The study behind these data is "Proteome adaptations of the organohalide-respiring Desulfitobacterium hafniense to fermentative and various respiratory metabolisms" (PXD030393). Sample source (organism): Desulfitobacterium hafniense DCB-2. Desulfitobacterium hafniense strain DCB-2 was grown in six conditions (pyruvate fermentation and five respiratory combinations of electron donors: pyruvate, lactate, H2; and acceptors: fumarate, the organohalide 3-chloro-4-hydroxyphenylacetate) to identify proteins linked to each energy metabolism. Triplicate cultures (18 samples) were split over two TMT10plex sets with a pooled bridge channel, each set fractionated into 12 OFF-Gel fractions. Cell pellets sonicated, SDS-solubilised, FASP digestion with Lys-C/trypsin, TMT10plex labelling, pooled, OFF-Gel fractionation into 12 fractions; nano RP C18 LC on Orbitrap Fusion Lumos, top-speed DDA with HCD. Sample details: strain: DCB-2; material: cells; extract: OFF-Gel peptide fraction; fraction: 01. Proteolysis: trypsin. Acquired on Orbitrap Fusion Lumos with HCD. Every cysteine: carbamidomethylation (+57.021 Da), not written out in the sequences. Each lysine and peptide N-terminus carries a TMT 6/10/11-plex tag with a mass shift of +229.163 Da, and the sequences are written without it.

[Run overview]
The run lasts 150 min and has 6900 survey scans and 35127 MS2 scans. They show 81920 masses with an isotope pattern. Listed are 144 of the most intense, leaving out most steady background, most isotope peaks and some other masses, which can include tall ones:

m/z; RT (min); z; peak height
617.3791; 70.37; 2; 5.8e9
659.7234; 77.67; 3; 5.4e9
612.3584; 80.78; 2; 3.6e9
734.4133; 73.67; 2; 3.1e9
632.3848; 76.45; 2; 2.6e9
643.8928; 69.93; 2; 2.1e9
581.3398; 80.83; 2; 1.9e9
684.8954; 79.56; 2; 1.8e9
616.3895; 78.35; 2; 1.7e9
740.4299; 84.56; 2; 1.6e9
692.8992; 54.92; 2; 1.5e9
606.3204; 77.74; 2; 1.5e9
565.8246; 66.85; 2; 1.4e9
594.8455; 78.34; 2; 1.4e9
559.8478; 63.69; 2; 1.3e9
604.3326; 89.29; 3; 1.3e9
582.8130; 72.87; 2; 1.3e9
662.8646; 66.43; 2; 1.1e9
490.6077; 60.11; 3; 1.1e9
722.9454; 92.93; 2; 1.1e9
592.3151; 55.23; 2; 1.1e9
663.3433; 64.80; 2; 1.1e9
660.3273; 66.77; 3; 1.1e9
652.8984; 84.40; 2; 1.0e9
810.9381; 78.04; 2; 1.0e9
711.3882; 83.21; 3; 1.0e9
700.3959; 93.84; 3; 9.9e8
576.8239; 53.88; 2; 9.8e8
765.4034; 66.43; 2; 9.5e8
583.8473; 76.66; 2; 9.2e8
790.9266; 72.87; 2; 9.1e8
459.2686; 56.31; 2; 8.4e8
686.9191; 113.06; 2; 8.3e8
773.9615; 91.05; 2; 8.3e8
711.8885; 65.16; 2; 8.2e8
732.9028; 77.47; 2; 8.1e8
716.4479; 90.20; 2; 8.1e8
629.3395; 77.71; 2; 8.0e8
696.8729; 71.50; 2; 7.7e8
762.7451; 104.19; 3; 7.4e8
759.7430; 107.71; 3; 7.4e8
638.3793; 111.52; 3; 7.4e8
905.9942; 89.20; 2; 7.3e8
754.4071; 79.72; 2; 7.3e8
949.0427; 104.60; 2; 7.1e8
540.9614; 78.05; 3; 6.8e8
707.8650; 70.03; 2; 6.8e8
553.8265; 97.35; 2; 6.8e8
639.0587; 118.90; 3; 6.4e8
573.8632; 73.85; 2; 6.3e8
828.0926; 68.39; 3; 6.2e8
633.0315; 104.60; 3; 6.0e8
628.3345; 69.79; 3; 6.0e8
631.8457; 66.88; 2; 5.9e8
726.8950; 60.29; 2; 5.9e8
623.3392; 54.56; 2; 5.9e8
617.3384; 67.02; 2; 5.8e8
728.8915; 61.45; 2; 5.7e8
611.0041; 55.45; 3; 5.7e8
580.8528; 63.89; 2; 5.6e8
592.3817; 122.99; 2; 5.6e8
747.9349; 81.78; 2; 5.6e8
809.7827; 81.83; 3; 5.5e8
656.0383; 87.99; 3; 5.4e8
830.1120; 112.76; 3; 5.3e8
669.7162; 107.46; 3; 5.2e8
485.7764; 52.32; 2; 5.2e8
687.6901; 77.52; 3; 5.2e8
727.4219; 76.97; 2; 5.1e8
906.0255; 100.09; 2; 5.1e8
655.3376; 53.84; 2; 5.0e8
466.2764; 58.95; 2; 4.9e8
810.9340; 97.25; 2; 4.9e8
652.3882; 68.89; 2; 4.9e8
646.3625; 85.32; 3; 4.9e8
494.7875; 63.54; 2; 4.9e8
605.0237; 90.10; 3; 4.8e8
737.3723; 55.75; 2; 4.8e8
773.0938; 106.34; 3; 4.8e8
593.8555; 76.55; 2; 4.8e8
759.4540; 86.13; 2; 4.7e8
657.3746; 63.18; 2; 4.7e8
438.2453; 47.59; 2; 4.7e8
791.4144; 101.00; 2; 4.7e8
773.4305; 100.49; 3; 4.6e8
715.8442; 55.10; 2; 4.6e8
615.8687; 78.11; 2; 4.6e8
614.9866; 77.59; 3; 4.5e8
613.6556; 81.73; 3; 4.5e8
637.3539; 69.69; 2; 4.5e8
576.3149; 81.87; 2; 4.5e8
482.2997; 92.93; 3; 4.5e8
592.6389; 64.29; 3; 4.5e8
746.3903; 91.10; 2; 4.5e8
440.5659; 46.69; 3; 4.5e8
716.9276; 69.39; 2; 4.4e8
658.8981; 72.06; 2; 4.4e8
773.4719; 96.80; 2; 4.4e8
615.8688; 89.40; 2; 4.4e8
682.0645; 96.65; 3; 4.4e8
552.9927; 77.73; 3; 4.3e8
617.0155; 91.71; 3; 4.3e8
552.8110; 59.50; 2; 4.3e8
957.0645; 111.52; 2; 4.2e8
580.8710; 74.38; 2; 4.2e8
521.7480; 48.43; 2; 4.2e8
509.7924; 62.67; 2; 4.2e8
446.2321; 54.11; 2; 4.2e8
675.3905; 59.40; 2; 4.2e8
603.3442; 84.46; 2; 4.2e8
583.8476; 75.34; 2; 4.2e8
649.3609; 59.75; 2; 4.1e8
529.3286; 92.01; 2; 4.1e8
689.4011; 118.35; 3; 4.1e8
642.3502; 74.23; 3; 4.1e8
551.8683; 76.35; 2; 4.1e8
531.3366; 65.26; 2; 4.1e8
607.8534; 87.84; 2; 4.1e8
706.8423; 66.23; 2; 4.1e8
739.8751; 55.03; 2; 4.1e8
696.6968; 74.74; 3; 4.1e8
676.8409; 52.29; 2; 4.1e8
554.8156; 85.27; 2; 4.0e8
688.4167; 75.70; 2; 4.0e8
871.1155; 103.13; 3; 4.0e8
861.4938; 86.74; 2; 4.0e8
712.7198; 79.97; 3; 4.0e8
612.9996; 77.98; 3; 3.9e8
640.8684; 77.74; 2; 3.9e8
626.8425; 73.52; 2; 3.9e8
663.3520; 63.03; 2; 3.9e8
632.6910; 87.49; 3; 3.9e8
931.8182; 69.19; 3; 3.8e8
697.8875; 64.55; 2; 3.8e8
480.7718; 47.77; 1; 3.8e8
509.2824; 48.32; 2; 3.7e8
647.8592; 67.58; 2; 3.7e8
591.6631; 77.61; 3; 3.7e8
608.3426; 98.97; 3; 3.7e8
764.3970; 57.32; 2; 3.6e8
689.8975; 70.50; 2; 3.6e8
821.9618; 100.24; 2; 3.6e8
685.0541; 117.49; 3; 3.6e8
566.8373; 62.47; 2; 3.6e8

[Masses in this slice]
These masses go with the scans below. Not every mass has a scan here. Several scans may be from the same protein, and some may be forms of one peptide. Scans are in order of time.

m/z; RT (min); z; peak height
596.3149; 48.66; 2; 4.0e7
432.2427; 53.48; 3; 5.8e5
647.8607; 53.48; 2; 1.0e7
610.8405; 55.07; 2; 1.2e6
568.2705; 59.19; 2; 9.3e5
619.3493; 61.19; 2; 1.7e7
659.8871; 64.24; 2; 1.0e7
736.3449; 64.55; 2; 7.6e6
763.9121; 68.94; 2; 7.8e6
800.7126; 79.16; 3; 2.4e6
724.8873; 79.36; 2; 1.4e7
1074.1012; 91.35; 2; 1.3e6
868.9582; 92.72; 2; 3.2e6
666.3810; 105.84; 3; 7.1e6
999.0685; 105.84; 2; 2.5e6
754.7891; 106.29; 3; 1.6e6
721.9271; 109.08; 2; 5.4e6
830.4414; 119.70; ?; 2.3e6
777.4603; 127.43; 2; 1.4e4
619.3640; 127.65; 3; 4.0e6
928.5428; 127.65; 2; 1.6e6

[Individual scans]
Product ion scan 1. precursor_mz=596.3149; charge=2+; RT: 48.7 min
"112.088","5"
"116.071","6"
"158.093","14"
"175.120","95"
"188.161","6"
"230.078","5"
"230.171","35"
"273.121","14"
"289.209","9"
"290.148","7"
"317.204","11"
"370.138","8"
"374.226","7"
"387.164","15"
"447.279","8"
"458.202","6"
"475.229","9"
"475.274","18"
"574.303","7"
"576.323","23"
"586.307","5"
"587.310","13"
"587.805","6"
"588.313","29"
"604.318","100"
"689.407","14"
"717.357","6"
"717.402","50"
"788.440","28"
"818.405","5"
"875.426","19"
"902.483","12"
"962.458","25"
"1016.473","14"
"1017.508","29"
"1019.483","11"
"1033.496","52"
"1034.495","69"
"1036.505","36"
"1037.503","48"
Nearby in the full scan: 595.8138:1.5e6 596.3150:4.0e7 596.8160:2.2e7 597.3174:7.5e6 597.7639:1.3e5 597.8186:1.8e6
Annotation: 175.12 [y1] | 290.15 [y2] | 475.23 [y4] | 588.31 [y5] | 717.36 [y6] | 818.41 [y7] | 875.43 [y8] | 317.20 [b1] | 374.23 [b2] | 475.27 [b3] | 604.32 [b4] | 717.40 [b5] | 788.44 [b6] | 902.48 [b7] | 1017.51 [b8] | 158.09 [y1-NH3] | 273.12 [y2-NH3] | 387.16 [y3-NH3] | 458.20 [y4-NH3] | 586.31 [b4-H2O] | 289.21 [a1] | 447.28 [a3] | 576.32 [a4] | 689.41 [a5] | 587.31 [prec-H2O^2+] | 587.81 [prec-NH3^2+] | 230.08 [internal-ND] | 112.09 [imm. R-NH3] | 230.17 [intact tag]
Top candidate: SGTELANDR
Confidence in the match: 99%
Source protein: ABC transporter related (Dhaf_4551, B8FWQ4)

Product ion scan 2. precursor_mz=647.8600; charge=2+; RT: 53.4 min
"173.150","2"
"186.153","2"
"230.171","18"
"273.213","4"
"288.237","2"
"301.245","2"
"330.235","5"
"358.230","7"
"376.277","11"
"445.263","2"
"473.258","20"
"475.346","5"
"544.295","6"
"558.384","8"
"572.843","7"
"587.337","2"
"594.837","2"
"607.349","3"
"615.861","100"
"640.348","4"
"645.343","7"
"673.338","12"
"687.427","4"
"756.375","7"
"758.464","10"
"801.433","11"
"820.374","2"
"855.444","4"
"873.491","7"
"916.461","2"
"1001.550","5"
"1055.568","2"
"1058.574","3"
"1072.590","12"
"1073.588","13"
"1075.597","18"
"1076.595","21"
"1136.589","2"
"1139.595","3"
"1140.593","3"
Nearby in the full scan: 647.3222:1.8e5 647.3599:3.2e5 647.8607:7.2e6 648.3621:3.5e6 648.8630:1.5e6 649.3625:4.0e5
Annotation: 376.28 [y1] | 475.35 [y2] | 358.23 [b1] | 473.26 [b2] | 544.30 [b3] | 673.34 [b4] | 820.37 [b5] | 558.38 [y3-CH4SO] | 687.43 [y4-CH4SO] | 758.46 [y5-CH4SO] | 873.49 [y6-CH4SO] | 756.38 [b5-CH4SO] | 855.44 [b6-CH4SO] | 330.24 [a1] | 445.26 [a2] | 645.34 [a4] | 615.86 [prec-CH4SO^2+] | 230.17 [intact tag]
Top candidate: QDAEM(+15.99)VK
Confidence in the match: 99%
Source protein: Probable glycine dehydrogenase (decarboxylating) subunit 2 (gcvPB, B8FT30)

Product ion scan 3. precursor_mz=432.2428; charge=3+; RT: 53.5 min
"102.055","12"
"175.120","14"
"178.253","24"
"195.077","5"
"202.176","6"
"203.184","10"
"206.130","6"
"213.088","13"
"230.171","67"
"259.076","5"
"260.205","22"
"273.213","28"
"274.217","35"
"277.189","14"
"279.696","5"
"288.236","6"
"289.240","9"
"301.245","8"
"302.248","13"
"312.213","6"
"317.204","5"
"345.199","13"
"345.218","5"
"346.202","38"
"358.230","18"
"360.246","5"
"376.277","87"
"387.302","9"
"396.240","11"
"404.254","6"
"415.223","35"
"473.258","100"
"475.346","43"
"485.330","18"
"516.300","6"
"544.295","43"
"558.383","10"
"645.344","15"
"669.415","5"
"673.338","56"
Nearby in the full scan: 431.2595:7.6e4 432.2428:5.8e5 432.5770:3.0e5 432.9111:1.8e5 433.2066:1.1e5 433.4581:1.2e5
Same neutral mass as scan 2, in a different charge state and at about the same time. The peaks in common include scan 2's b1, b2, b3, b4, y1 and y2.
Annotation: 376.28 [y1] | 475.35 [y2] | 358.23 [b1] | 473.26 [b2] | 544.30 [b3] | 673.34 [b4] | 558.38 [y3-CH4SO] | 516.30 [a3] | 645.34 [a4] | 102.06 [imm. E] | 230.17 [intact tag]
Top candidate: QDAEM(+15.99)VK
Confidence in the match: 99%
Source protein: Probable glycine dehydrogenase (decarboxylating) subunit 2 (gcvPB, B8FT30)

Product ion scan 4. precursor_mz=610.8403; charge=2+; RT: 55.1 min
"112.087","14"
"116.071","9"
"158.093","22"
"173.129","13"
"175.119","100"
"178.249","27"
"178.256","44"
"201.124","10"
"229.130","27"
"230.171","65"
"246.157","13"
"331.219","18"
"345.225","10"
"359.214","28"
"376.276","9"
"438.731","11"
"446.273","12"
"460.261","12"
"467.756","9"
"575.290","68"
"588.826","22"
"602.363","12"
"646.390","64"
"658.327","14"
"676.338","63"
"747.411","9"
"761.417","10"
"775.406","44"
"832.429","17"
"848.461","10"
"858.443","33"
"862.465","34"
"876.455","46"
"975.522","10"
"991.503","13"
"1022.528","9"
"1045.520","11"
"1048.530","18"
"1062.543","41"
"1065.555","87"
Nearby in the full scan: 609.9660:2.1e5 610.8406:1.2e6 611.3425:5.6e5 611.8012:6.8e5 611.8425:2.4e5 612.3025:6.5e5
Annotation: 175.12 [y1] | 246.16 [y2] | 345.23 [y3] | 446.27 [y4] | 646.39 [y6] | 761.42 [y7] | 862.47 [y8] | 359.21 [b1] | 460.26 [b2] | 575.29 [b3] | 676.34 [b4] | 775.41 [b5] | 876.46 [b6] | 975.52 [b7] | 158.09 [y1-NH3] | 229.13 [y2-NH3] | 658.33 [b4-H2O] | 858.44 [b6-H2O] | 331.22 [a1] | 747.41 [a5] | 848.46 [a6] | 173.13 [internal-TV-CO] | 201.12 [internal-TV] | 112.09 [imm. R-NH3] | 230.17 [intact tag]
Top candidate: ETDTVTVAR
Confidence in the match: 99%
Source protein: Uncharacterized protein (Dhaf_1424, B8FNV5)

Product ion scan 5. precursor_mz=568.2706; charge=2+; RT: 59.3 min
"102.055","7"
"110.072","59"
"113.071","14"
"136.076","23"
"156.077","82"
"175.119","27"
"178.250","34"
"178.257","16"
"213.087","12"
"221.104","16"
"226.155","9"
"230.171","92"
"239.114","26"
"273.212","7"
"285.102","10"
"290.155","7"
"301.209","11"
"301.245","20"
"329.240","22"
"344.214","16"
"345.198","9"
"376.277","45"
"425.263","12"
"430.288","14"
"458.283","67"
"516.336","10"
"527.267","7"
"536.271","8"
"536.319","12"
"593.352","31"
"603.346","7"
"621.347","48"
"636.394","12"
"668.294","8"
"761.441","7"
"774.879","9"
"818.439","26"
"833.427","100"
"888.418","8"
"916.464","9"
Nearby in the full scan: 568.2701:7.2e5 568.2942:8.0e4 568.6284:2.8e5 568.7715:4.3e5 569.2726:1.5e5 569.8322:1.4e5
Annotation: 156.08 [y1] | 329.24 [b1] | 458.28 [b2] | 621.35 [b3] | 833.43 [b5] | 239.11 [y2-CH4SO] | 285.10 [y2-H2O] | 916.46 [b6-CH4SO] | 301.25 [a1] | 430.29 [a2] | 593.35 [a3] | 536.27 [prec-CH4SO^2+] | 213.09 [internal-PD] | 102.06 [imm. E] | 110.07 [imm. H] | 136.08 [imm. Y] | 230.17 [intact tag]
Top candidate: VEYPDM(+15.99)H
Confidence in the match: 98%
Source protein: Metal dependent phosphohydrolase (Dhaf_4279, B8FUL4)

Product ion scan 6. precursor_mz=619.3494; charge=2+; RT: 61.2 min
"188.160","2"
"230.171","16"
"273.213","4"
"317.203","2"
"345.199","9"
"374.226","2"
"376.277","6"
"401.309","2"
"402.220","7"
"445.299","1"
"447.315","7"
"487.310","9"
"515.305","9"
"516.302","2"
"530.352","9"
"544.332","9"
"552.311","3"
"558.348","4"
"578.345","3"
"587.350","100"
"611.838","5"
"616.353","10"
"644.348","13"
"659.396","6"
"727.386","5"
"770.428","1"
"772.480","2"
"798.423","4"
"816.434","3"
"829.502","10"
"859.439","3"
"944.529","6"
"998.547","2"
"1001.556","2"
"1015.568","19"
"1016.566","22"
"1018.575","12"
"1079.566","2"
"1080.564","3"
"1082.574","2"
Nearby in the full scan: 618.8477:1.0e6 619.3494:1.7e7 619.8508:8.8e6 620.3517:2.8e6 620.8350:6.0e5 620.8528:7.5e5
Annotation: 376.28 [y1] | 447.32 [y2] | 345.20 [b1] | 402.22 [b2] | 515.31 [b3] | 644.35 [b4] | 530.35 [y3-CH4SO] | 659.40 [y4-CH4SO] | 772.48 [y5-CH4SO] | 829.50 [y6-CH4SO] | 727.39 [b5-CH4SO] | 798.42 [b6-CH4SO] | 317.20 [a1] | 374.23 [a2] | 487.31 [a3] | 616.35 [a4] | 587.35 [prec-CH4SO^2+] | 230.17 [intact tag]
Top candidate: DGLEM(+15.99)AK
Confidence in the match: 99%
Source protein: Metal dependent phosphohydrolase (Dhaf_4279, B8FUL4)

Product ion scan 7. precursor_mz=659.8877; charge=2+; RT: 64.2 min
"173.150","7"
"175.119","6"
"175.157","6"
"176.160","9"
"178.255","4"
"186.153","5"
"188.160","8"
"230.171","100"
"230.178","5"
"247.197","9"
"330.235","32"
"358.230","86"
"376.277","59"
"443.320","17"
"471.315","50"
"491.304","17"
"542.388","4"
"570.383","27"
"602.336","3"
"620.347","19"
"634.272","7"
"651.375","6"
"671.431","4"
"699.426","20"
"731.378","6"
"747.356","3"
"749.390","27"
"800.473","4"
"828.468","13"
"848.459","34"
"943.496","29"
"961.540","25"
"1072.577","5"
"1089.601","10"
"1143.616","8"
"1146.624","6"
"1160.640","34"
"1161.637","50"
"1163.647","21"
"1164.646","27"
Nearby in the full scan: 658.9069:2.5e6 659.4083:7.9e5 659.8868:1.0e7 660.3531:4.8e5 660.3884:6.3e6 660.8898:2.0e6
Annotation: 376.28 [y1] | 491.30 [y2] | 620.35 [y3] | 749.39 [y4] | 848.46 [y5] | 961.54 [y6] | 358.23 [b1] | 471.32 [b2] | 570.38 [b3] | 699.43 [b4] | 828.47 [b5] | 943.50 [b6] | 602.34 [y3-H2O] | 731.38 [y4-H2O] | 330.24 [a1] | 443.32 [a2] | 542.39 [a3] | 671.43 [a4] | 800.47 [a5] | 651.38 [prec-NH3^2+] | 230.17 [intact tag]
Top candidate: QIVEEDK
Confidence in the match: 99%
Source protein: ABC transporter related (Dhaf_4551, B8FWQ4)

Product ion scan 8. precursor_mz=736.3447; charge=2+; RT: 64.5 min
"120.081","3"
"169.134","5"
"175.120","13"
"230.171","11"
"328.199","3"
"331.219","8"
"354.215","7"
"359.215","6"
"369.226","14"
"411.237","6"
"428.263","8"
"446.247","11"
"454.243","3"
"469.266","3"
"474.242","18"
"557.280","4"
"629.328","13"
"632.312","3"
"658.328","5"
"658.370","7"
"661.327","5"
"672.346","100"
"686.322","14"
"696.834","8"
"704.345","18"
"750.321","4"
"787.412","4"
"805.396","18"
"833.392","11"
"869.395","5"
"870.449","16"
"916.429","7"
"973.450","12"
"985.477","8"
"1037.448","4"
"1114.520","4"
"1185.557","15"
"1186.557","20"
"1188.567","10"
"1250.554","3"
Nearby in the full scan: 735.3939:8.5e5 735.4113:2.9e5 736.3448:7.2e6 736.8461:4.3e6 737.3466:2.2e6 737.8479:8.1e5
Annotation: 175.12 [y1] | 428.26 [y4] | 359.22 [b1] | 474.24 [b2] | 750.32 [b4] | 354.22 [y3-NH3] | 411.24 [y4-NH3] | 658.37 [y6-CH4SO] | 787.41 [y7-CH4SO] | 557.28 [b3-CH4SO] | 686.32 [b4-CH4SO] | 833.39 [b5-CH4SO] | 1037.45 [b7-CH4SO] | 331.22 [a1] | 446.25 [a2] | 704.35 [prec-CH4SO^2+] | 120.08 [imm. F] | 230.17 [intact tag]
Top candidate: EDM(+15.99)EFM(+15.99)GPVR
Confidence in the match: 99%
Source protein: Flagellar motor switch protein FliG (Dhaf_4149, B8FTR5)

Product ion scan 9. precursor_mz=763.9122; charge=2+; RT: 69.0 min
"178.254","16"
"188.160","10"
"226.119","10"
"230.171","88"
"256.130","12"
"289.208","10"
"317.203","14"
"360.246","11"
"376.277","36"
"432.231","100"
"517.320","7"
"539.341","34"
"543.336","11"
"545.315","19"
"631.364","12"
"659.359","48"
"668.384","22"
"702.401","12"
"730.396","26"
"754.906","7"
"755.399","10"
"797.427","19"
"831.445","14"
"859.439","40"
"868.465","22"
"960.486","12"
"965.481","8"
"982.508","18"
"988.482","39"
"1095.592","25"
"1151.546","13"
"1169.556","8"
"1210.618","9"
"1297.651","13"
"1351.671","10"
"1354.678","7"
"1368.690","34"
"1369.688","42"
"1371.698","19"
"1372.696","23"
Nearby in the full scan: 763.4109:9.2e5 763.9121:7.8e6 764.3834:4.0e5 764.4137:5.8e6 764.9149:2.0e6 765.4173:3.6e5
Annotation: 376.28 [y1] | 539.34 [y2] | 668.38 [y3] | 797.43 [y4] | 868.47 [y5] | 982.51 [y6] | 1095.59 [y7] | 1210.62 [y8] | 317.20 [b1] | 432.23 [b2] | 545.32 [b3] | 659.36 [b4] | 730.40 [b5] | 859.44 [b6] | 988.48 [b7] | 1151.55 [b8] | 965.48 [y6-NH3] | 289.21 [a1] | 517.32 [a3] | 631.36 [a4] | 702.40 [a5] | 831.45 [a6] | 960.49 [a7] | 754.91 [prec-H2O^2+] | 755.40 [prec-NH3^2+] | 230.17 [intact tag]
Top candidate: SDLNAEEYK
Confidence in the match: 99%
Source protein: DNA-damage-inducible protein D (Dhaf_4089, B8FT82)

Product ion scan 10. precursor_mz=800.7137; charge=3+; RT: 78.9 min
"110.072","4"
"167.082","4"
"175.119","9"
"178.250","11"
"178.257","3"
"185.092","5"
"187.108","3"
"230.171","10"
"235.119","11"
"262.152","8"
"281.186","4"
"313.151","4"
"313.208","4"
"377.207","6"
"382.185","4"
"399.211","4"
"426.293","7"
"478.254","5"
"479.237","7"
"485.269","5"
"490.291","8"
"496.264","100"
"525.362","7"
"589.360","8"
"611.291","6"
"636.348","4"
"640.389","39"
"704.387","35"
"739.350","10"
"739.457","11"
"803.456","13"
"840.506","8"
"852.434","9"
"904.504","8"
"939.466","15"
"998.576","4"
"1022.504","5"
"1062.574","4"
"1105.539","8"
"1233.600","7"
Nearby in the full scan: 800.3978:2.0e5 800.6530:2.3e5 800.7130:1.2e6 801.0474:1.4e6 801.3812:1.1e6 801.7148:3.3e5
Annotation: none made
Top candidate: unassigned

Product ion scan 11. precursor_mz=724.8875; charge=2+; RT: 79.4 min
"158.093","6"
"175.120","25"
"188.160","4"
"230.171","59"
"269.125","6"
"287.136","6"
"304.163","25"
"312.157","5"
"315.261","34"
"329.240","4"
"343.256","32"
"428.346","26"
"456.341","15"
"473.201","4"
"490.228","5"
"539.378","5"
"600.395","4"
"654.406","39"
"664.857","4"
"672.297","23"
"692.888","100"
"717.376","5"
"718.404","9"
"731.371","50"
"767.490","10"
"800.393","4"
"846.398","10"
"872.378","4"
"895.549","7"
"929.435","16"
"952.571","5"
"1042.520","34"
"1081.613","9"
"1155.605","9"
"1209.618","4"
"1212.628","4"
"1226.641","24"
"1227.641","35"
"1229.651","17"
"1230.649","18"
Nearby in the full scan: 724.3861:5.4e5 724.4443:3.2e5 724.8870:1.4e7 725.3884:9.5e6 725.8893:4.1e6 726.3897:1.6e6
Annotation: 175.12 [y1] | 304.16 [y2] | 490.23 [y4] | 731.37 [y6] | 846.40 [y7] | 343.26 [b1] | 456.34 [b2] | 718.40 [b4] | 158.09 [y1-NH3] | 287.14 [y2-NH3] | 473.20 [y4-NH3] | 929.44 [y8-CH4SO] | 1042.52 [y9-CH4SO] | 539.38 [b3-CH4SO] | 654.41 [b4-CH4SO] | 767.49 [b5-CH4SO] | 895.55 [b6-CH4SO] | 952.57 [b7-CH4SO] | 1081.61 [b8-CH4SO] | 315.26 [a1] | 428.35 [a2] | 692.89 [prec-CH4SO^2+] | 230.17 [intact tag]
Top candidate: IIM(+15.99)DLQGEER
Confidence in the match: 99%
Source protein: ABC transporter related (Dhaf_4551, B8FWQ4)

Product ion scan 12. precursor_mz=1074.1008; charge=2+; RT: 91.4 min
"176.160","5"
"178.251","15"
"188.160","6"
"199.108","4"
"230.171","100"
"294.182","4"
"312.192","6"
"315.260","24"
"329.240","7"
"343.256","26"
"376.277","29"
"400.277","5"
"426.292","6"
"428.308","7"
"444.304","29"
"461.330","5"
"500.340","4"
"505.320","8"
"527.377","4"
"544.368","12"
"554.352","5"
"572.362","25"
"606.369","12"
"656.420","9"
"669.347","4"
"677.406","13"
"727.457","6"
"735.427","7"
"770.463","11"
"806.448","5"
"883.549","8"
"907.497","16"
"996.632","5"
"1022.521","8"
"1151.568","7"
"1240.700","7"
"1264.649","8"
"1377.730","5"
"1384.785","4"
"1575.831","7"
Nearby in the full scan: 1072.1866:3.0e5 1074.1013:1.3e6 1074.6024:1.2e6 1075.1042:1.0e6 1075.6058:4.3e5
Annotation: 376.28 [y1] | 505.32 [y2] | 606.37 [y3] | 677.41 [y4] | 806.45 [y5] | 907.50 [y6] | 1022.52 [y7] | 1151.57 [y8] | 1264.65 [y9] | 1377.73 [y10] | 1575.83 [y12] | 343.26 [b1] | 444.30 [b2] | 572.36 [b3] | 770.46 [b5] | 883.55 [b6] | 996.63 [b7] | 1240.70 [b9] | 426.29 [b2-H2O] | 554.35 [b3-H2O] | 315.26 [a1] | 544.37 [a3] | 199.11 [internal-PT] | 294.18 [internal-PTL-H2O] | 312.19 [internal-PTL] | 669.35 [internal-PTLLED] | 230.17 [intact tag]
Top candidate: ITQPTLLEDTEATEK
Confidence in the match: 99%
Source protein: Metal dependent phosphohydrolase (Dhaf_4279, B8FUL4)

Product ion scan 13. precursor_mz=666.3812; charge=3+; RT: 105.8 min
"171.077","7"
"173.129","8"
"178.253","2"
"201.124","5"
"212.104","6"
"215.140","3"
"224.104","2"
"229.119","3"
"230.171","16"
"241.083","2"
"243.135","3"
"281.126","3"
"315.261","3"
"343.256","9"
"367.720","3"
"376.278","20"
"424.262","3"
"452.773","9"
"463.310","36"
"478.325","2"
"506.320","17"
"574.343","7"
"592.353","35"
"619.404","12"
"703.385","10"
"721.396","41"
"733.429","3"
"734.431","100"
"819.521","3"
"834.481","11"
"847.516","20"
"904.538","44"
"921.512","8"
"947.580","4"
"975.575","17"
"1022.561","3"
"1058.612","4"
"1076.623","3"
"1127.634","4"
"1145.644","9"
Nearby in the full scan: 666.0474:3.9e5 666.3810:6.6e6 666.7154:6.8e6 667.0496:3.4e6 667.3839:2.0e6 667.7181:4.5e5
Annotation: 376.28 [y1] | 463.31 [y2] | 592.35 [y3] | 721.40 [y4] | 834.48 [y5] | 921.51 [y6] | 1022.56 [y7] | 343.26 [b1] | 506.32 [b2] | 619.40 [b3] | 734.43 [b4] | 847.52 [b5] | 904.54 [b6] | 975.58 [b7] | 1076.62 [b8] | 574.34 [y3-H2O] | 703.39 [y4-H2O] | 1058.61 [b8-H2O] | 1145.64 [b9-H2O] | 315.26 [a1] | 478.33 [a2] | 819.52 [a5] | 947.58 [a7] | 173.13 [internal-SL-CO] | 201.12 [internal-SL] | 215.14 [internal-LE-CO] | 229.12 [internal-ID] | 243.14 [internal-LE] | 230.17 [intact tag]
Top candidate: LYIDIGATSLEESK
Confidence in the match: 99%
Source protein: Peptidase M42 family protein (Dhaf_2766, B8FX71)

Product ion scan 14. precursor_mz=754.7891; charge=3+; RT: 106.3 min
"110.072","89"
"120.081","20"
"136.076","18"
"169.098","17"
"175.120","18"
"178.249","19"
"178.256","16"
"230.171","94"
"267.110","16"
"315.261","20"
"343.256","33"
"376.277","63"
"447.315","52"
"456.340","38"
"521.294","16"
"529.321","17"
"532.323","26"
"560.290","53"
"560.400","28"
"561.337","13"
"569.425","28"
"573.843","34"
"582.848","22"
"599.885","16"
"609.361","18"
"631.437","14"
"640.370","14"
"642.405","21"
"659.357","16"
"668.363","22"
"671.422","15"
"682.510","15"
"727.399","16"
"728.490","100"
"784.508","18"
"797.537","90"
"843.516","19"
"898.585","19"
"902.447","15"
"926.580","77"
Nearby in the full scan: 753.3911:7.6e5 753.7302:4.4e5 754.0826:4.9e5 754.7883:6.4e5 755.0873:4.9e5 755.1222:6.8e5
Annotation: 376.28 [y1] | 447.32 [y2] | 560.40 [y3] | 631.44 [y4] | 728.49 [y5] | 843.52 [y6] | 343.26 [b1] | 456.34 [b2] | 569.43 [b3] | 682.51 [b4] | 797.54 [b5] | 926.58 [b6] | 532.32 [b7^2+] | 582.85 [b8^2+] | 573.84 [b8-H2O^2+] | 609.36 [b9-H2O^2+] | 315.26 [a1] | 898.59 [a6] | 169.10 [internal-PA] | 267.11 [internal-EH] | 110.07 [imm. H] | 230.17 [intact tag]
Top candidate: ILLLDEHTAALDPAIAK
Confidence in the match: 99%
Source protein: ABC transporter related (Dhaf_4551, B8FWQ4)

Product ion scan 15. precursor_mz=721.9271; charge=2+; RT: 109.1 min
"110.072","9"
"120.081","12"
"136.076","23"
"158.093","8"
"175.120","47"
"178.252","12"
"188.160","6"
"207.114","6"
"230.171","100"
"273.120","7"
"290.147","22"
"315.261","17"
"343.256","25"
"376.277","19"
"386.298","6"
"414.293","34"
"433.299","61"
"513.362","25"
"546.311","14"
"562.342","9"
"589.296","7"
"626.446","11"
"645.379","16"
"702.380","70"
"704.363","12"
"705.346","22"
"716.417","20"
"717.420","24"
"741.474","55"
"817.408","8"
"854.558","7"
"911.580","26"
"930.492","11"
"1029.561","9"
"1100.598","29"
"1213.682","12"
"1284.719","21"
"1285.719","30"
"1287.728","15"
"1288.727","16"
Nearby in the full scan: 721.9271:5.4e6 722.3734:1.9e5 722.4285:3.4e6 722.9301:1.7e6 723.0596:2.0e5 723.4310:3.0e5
Annotation: 175.12 [y1] | 290.15 [y2] | 589.30 [y5] | 702.38 [y6] | 817.41 [y7] | 930.49 [y8] | 1029.56 [y9] | 1100.60 [y10] | 343.26 [b1] | 414.29 [b2] | 513.36 [b3] | 626.45 [b4] | 741.47 [b5] | 854.56 [b6] | 911.58 [b7] | 158.09 [y1-NH3] | 273.12 [y2-NH3] | 315.26 [a1] | 386.30 [a2] | 230.17 [intact tag]
Top candidate: LAVLDLGLEDR
Confidence in the match: 99%
Source protein: ABC transporter related (Dhaf_4551, B8FWQ4)

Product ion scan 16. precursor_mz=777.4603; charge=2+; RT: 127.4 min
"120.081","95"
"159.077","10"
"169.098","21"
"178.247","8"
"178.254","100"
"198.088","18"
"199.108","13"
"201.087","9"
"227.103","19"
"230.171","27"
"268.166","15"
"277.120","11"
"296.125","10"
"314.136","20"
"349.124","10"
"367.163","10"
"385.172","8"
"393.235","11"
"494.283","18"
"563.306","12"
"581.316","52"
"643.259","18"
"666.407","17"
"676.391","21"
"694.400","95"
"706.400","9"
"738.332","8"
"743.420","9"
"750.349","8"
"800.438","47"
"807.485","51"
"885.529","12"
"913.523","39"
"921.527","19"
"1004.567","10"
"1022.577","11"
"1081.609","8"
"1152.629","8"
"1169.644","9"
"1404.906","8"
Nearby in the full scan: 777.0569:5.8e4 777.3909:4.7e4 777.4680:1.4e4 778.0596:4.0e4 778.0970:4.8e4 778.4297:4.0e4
Annotation: none made
Top candidate: no peptide assigned

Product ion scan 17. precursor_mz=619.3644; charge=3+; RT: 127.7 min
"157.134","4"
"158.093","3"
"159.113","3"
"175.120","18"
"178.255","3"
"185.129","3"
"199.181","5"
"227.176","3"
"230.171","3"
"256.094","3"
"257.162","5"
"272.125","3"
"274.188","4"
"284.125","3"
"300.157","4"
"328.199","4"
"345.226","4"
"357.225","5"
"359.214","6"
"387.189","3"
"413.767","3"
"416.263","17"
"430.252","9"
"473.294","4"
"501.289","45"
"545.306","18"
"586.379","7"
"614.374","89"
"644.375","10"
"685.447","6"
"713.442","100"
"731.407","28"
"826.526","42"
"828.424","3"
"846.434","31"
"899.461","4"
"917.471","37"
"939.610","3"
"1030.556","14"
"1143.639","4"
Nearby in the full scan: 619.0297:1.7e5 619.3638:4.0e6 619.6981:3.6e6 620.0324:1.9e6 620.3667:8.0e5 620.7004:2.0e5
Annotation: 175.12 [y1] | 274.19 [y2] | 345.23 [y3] | 416.26 [y4] | 545.31 [y5] | 644.38 [y6] | 731.41 [y7] | 846.43 [y8] | 917.47 [y9] | 1030.56 [y10] | 1143.64 [y11] | 359.21 [b1] | 430.25 [b2] | 501.29 [b3] | 614.37 [b4] | 713.44 [b5] | 826.53 [b6] | 939.61 [b7] | 158.09 [y1-NH3] | 257.16 [y2-NH3] | 328.20 [y3-NH3] | 828.42 [y8-H2O] | 899.46 [y9-H2O] | 473.29 [a3] | 586.38 [a4] | 685.45 [a5] | 157.13 [internal-AL-CO] | 185.13 [internal-AL] | 199.18 [internal-LL-CO] | 227.18 [internal-LL] | 272.13 [internal-EAA] | 300.16 [internal-LAD] | 387.19 [internal-LADS] | 230.17 [intact tag]
Top candidate: EAALVLLADSVEAAVR
Confidence in the match: 99%
Source protein: Metal dependent phosphohydrolase (Dhaf_4279, B8FUL4)

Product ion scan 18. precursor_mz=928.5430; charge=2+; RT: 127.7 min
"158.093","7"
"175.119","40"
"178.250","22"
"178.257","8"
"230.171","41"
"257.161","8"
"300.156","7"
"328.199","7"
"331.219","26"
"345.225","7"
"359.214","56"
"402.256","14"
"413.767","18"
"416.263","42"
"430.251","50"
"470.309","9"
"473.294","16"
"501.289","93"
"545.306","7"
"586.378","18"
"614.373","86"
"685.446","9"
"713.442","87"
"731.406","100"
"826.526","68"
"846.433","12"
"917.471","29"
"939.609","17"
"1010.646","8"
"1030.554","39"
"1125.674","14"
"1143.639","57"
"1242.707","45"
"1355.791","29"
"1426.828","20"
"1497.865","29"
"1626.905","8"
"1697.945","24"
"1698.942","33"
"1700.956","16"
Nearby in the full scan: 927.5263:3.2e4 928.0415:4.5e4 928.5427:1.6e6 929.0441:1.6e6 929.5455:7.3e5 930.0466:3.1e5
The same neutral mass as scan 17, at another charge and at about the same time. The peaks in common include scan 17's y3, y4, y5, y7, y8, y9, y10 and y11.
Annotation: 175.12 [y1] | 345.23 [y3] | 416.26 [y4] | 545.31 [y5] | 731.41 [y7] | 846.43 [y8] | 917.47 [y9] | 1030.55 [y10] | 1143.64 [y11] | 1242.71 [y12] | 1355.79 [y13] | 1426.83 [y14] | 1497.87 [y15] | 359.21 [b1] | 430.25 [b2] | 501.29 [b3] | 614.37 [b4] | 713.44 [b5] | 826.53 [b6] | 939.61 [b7] | 1010.65 [b8] | 1125.67 [b9] | 158.09 [y1-NH3] | 257.16 [y2-NH3] | 328.20 [y3-NH3] | 331.22 [a1] | 402.26 [a2] | 473.29 [a3] | 586.38 [a4] | 685.45 [a5] | 300.16 [internal-LAD] | 230.17 [intact tag]
Top candidate: EAALVLLADSVEAAVR
Confidence in the match: 99%
Source protein: Metal dependent phosphohydrolase (Dhaf_4279, B8FUL4)

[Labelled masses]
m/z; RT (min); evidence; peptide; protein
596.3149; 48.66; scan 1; SGTELANDR; ABC transporter related (B8FWQ4)
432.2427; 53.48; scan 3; QDAEM(+15.99)VK; gcvPB
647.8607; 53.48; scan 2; QDAEM(+15.99)VK; gcvPB
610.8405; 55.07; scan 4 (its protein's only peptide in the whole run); ETDTVTVAR; Uncharacterized protein (B8FNV5) (rests on one peptide)
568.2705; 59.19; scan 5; VEYPDM(+15.99)H; Metal dependent phosphohydrolase (B8FUL4)
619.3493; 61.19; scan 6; DGLEM(+15.99)AK; Metal dependent phosphohydrolase (B8FUL4)
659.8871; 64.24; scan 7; QIVEEDK; ABC transporter related (B8FWQ4)
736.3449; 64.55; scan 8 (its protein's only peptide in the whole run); EDM(+15.99)EFM(+15.99)GPVR; Flagellar motor switch protein FliG (B8FTR5) (rests on one peptide)
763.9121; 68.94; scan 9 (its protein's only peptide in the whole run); SDLNAEEYK; DNA-damage-inducible protein D (B8FT82) (rests on one peptide)
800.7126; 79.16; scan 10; unknown; -
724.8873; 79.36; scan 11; IIM(+15.99)DLQGEER; ABC transporter related (B8FWQ4)
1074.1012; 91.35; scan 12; ITQPTLLEDTEATEK; Metal dependent phosphohydrolase (B8FUL4)
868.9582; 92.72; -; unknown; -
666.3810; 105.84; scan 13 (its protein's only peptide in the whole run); LYIDIGATSLEESK; Peptidase M42 family protein (B8FX71) (rests on one peptide)
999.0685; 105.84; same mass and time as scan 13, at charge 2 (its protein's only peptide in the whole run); LYIDIGATSLEESK; Peptidase M42 family protein (B8FX71) (rests on one peptide)
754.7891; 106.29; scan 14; ILLLDEHTAALDPAIAK; ABC transporter related (B8FWQ4)
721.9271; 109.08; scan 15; LAVLDLGLEDR; ABC transporter related (B8FWQ4)
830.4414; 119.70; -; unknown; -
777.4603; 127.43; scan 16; unknown; -
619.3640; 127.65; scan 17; EAALVLLADSVEAAVR; Metal dependent phosphohydrolase (B8FUL4)
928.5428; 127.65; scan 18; EAALVLLADSVEAAVR; Metal dependent phosphohydrolase (B8FUL4)

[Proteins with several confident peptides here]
- Scans 1, 7, 11, 14 and 15: 5 peptides of ABC transporter related (Dhaf_4551, B8FWQ4). These scans cover residues 131-141, 169-185, 193-199, 227-236 and 252-260 of its 264 residues.
- Scans 5, 6, 12, 17 and 18: 4 peptides of Metal dependent phosphohydrolase (Dhaf_4279, B8FUL4). These scans cover residues 209-223, 570-576, 627-642 and 698-704 of its 746 residues.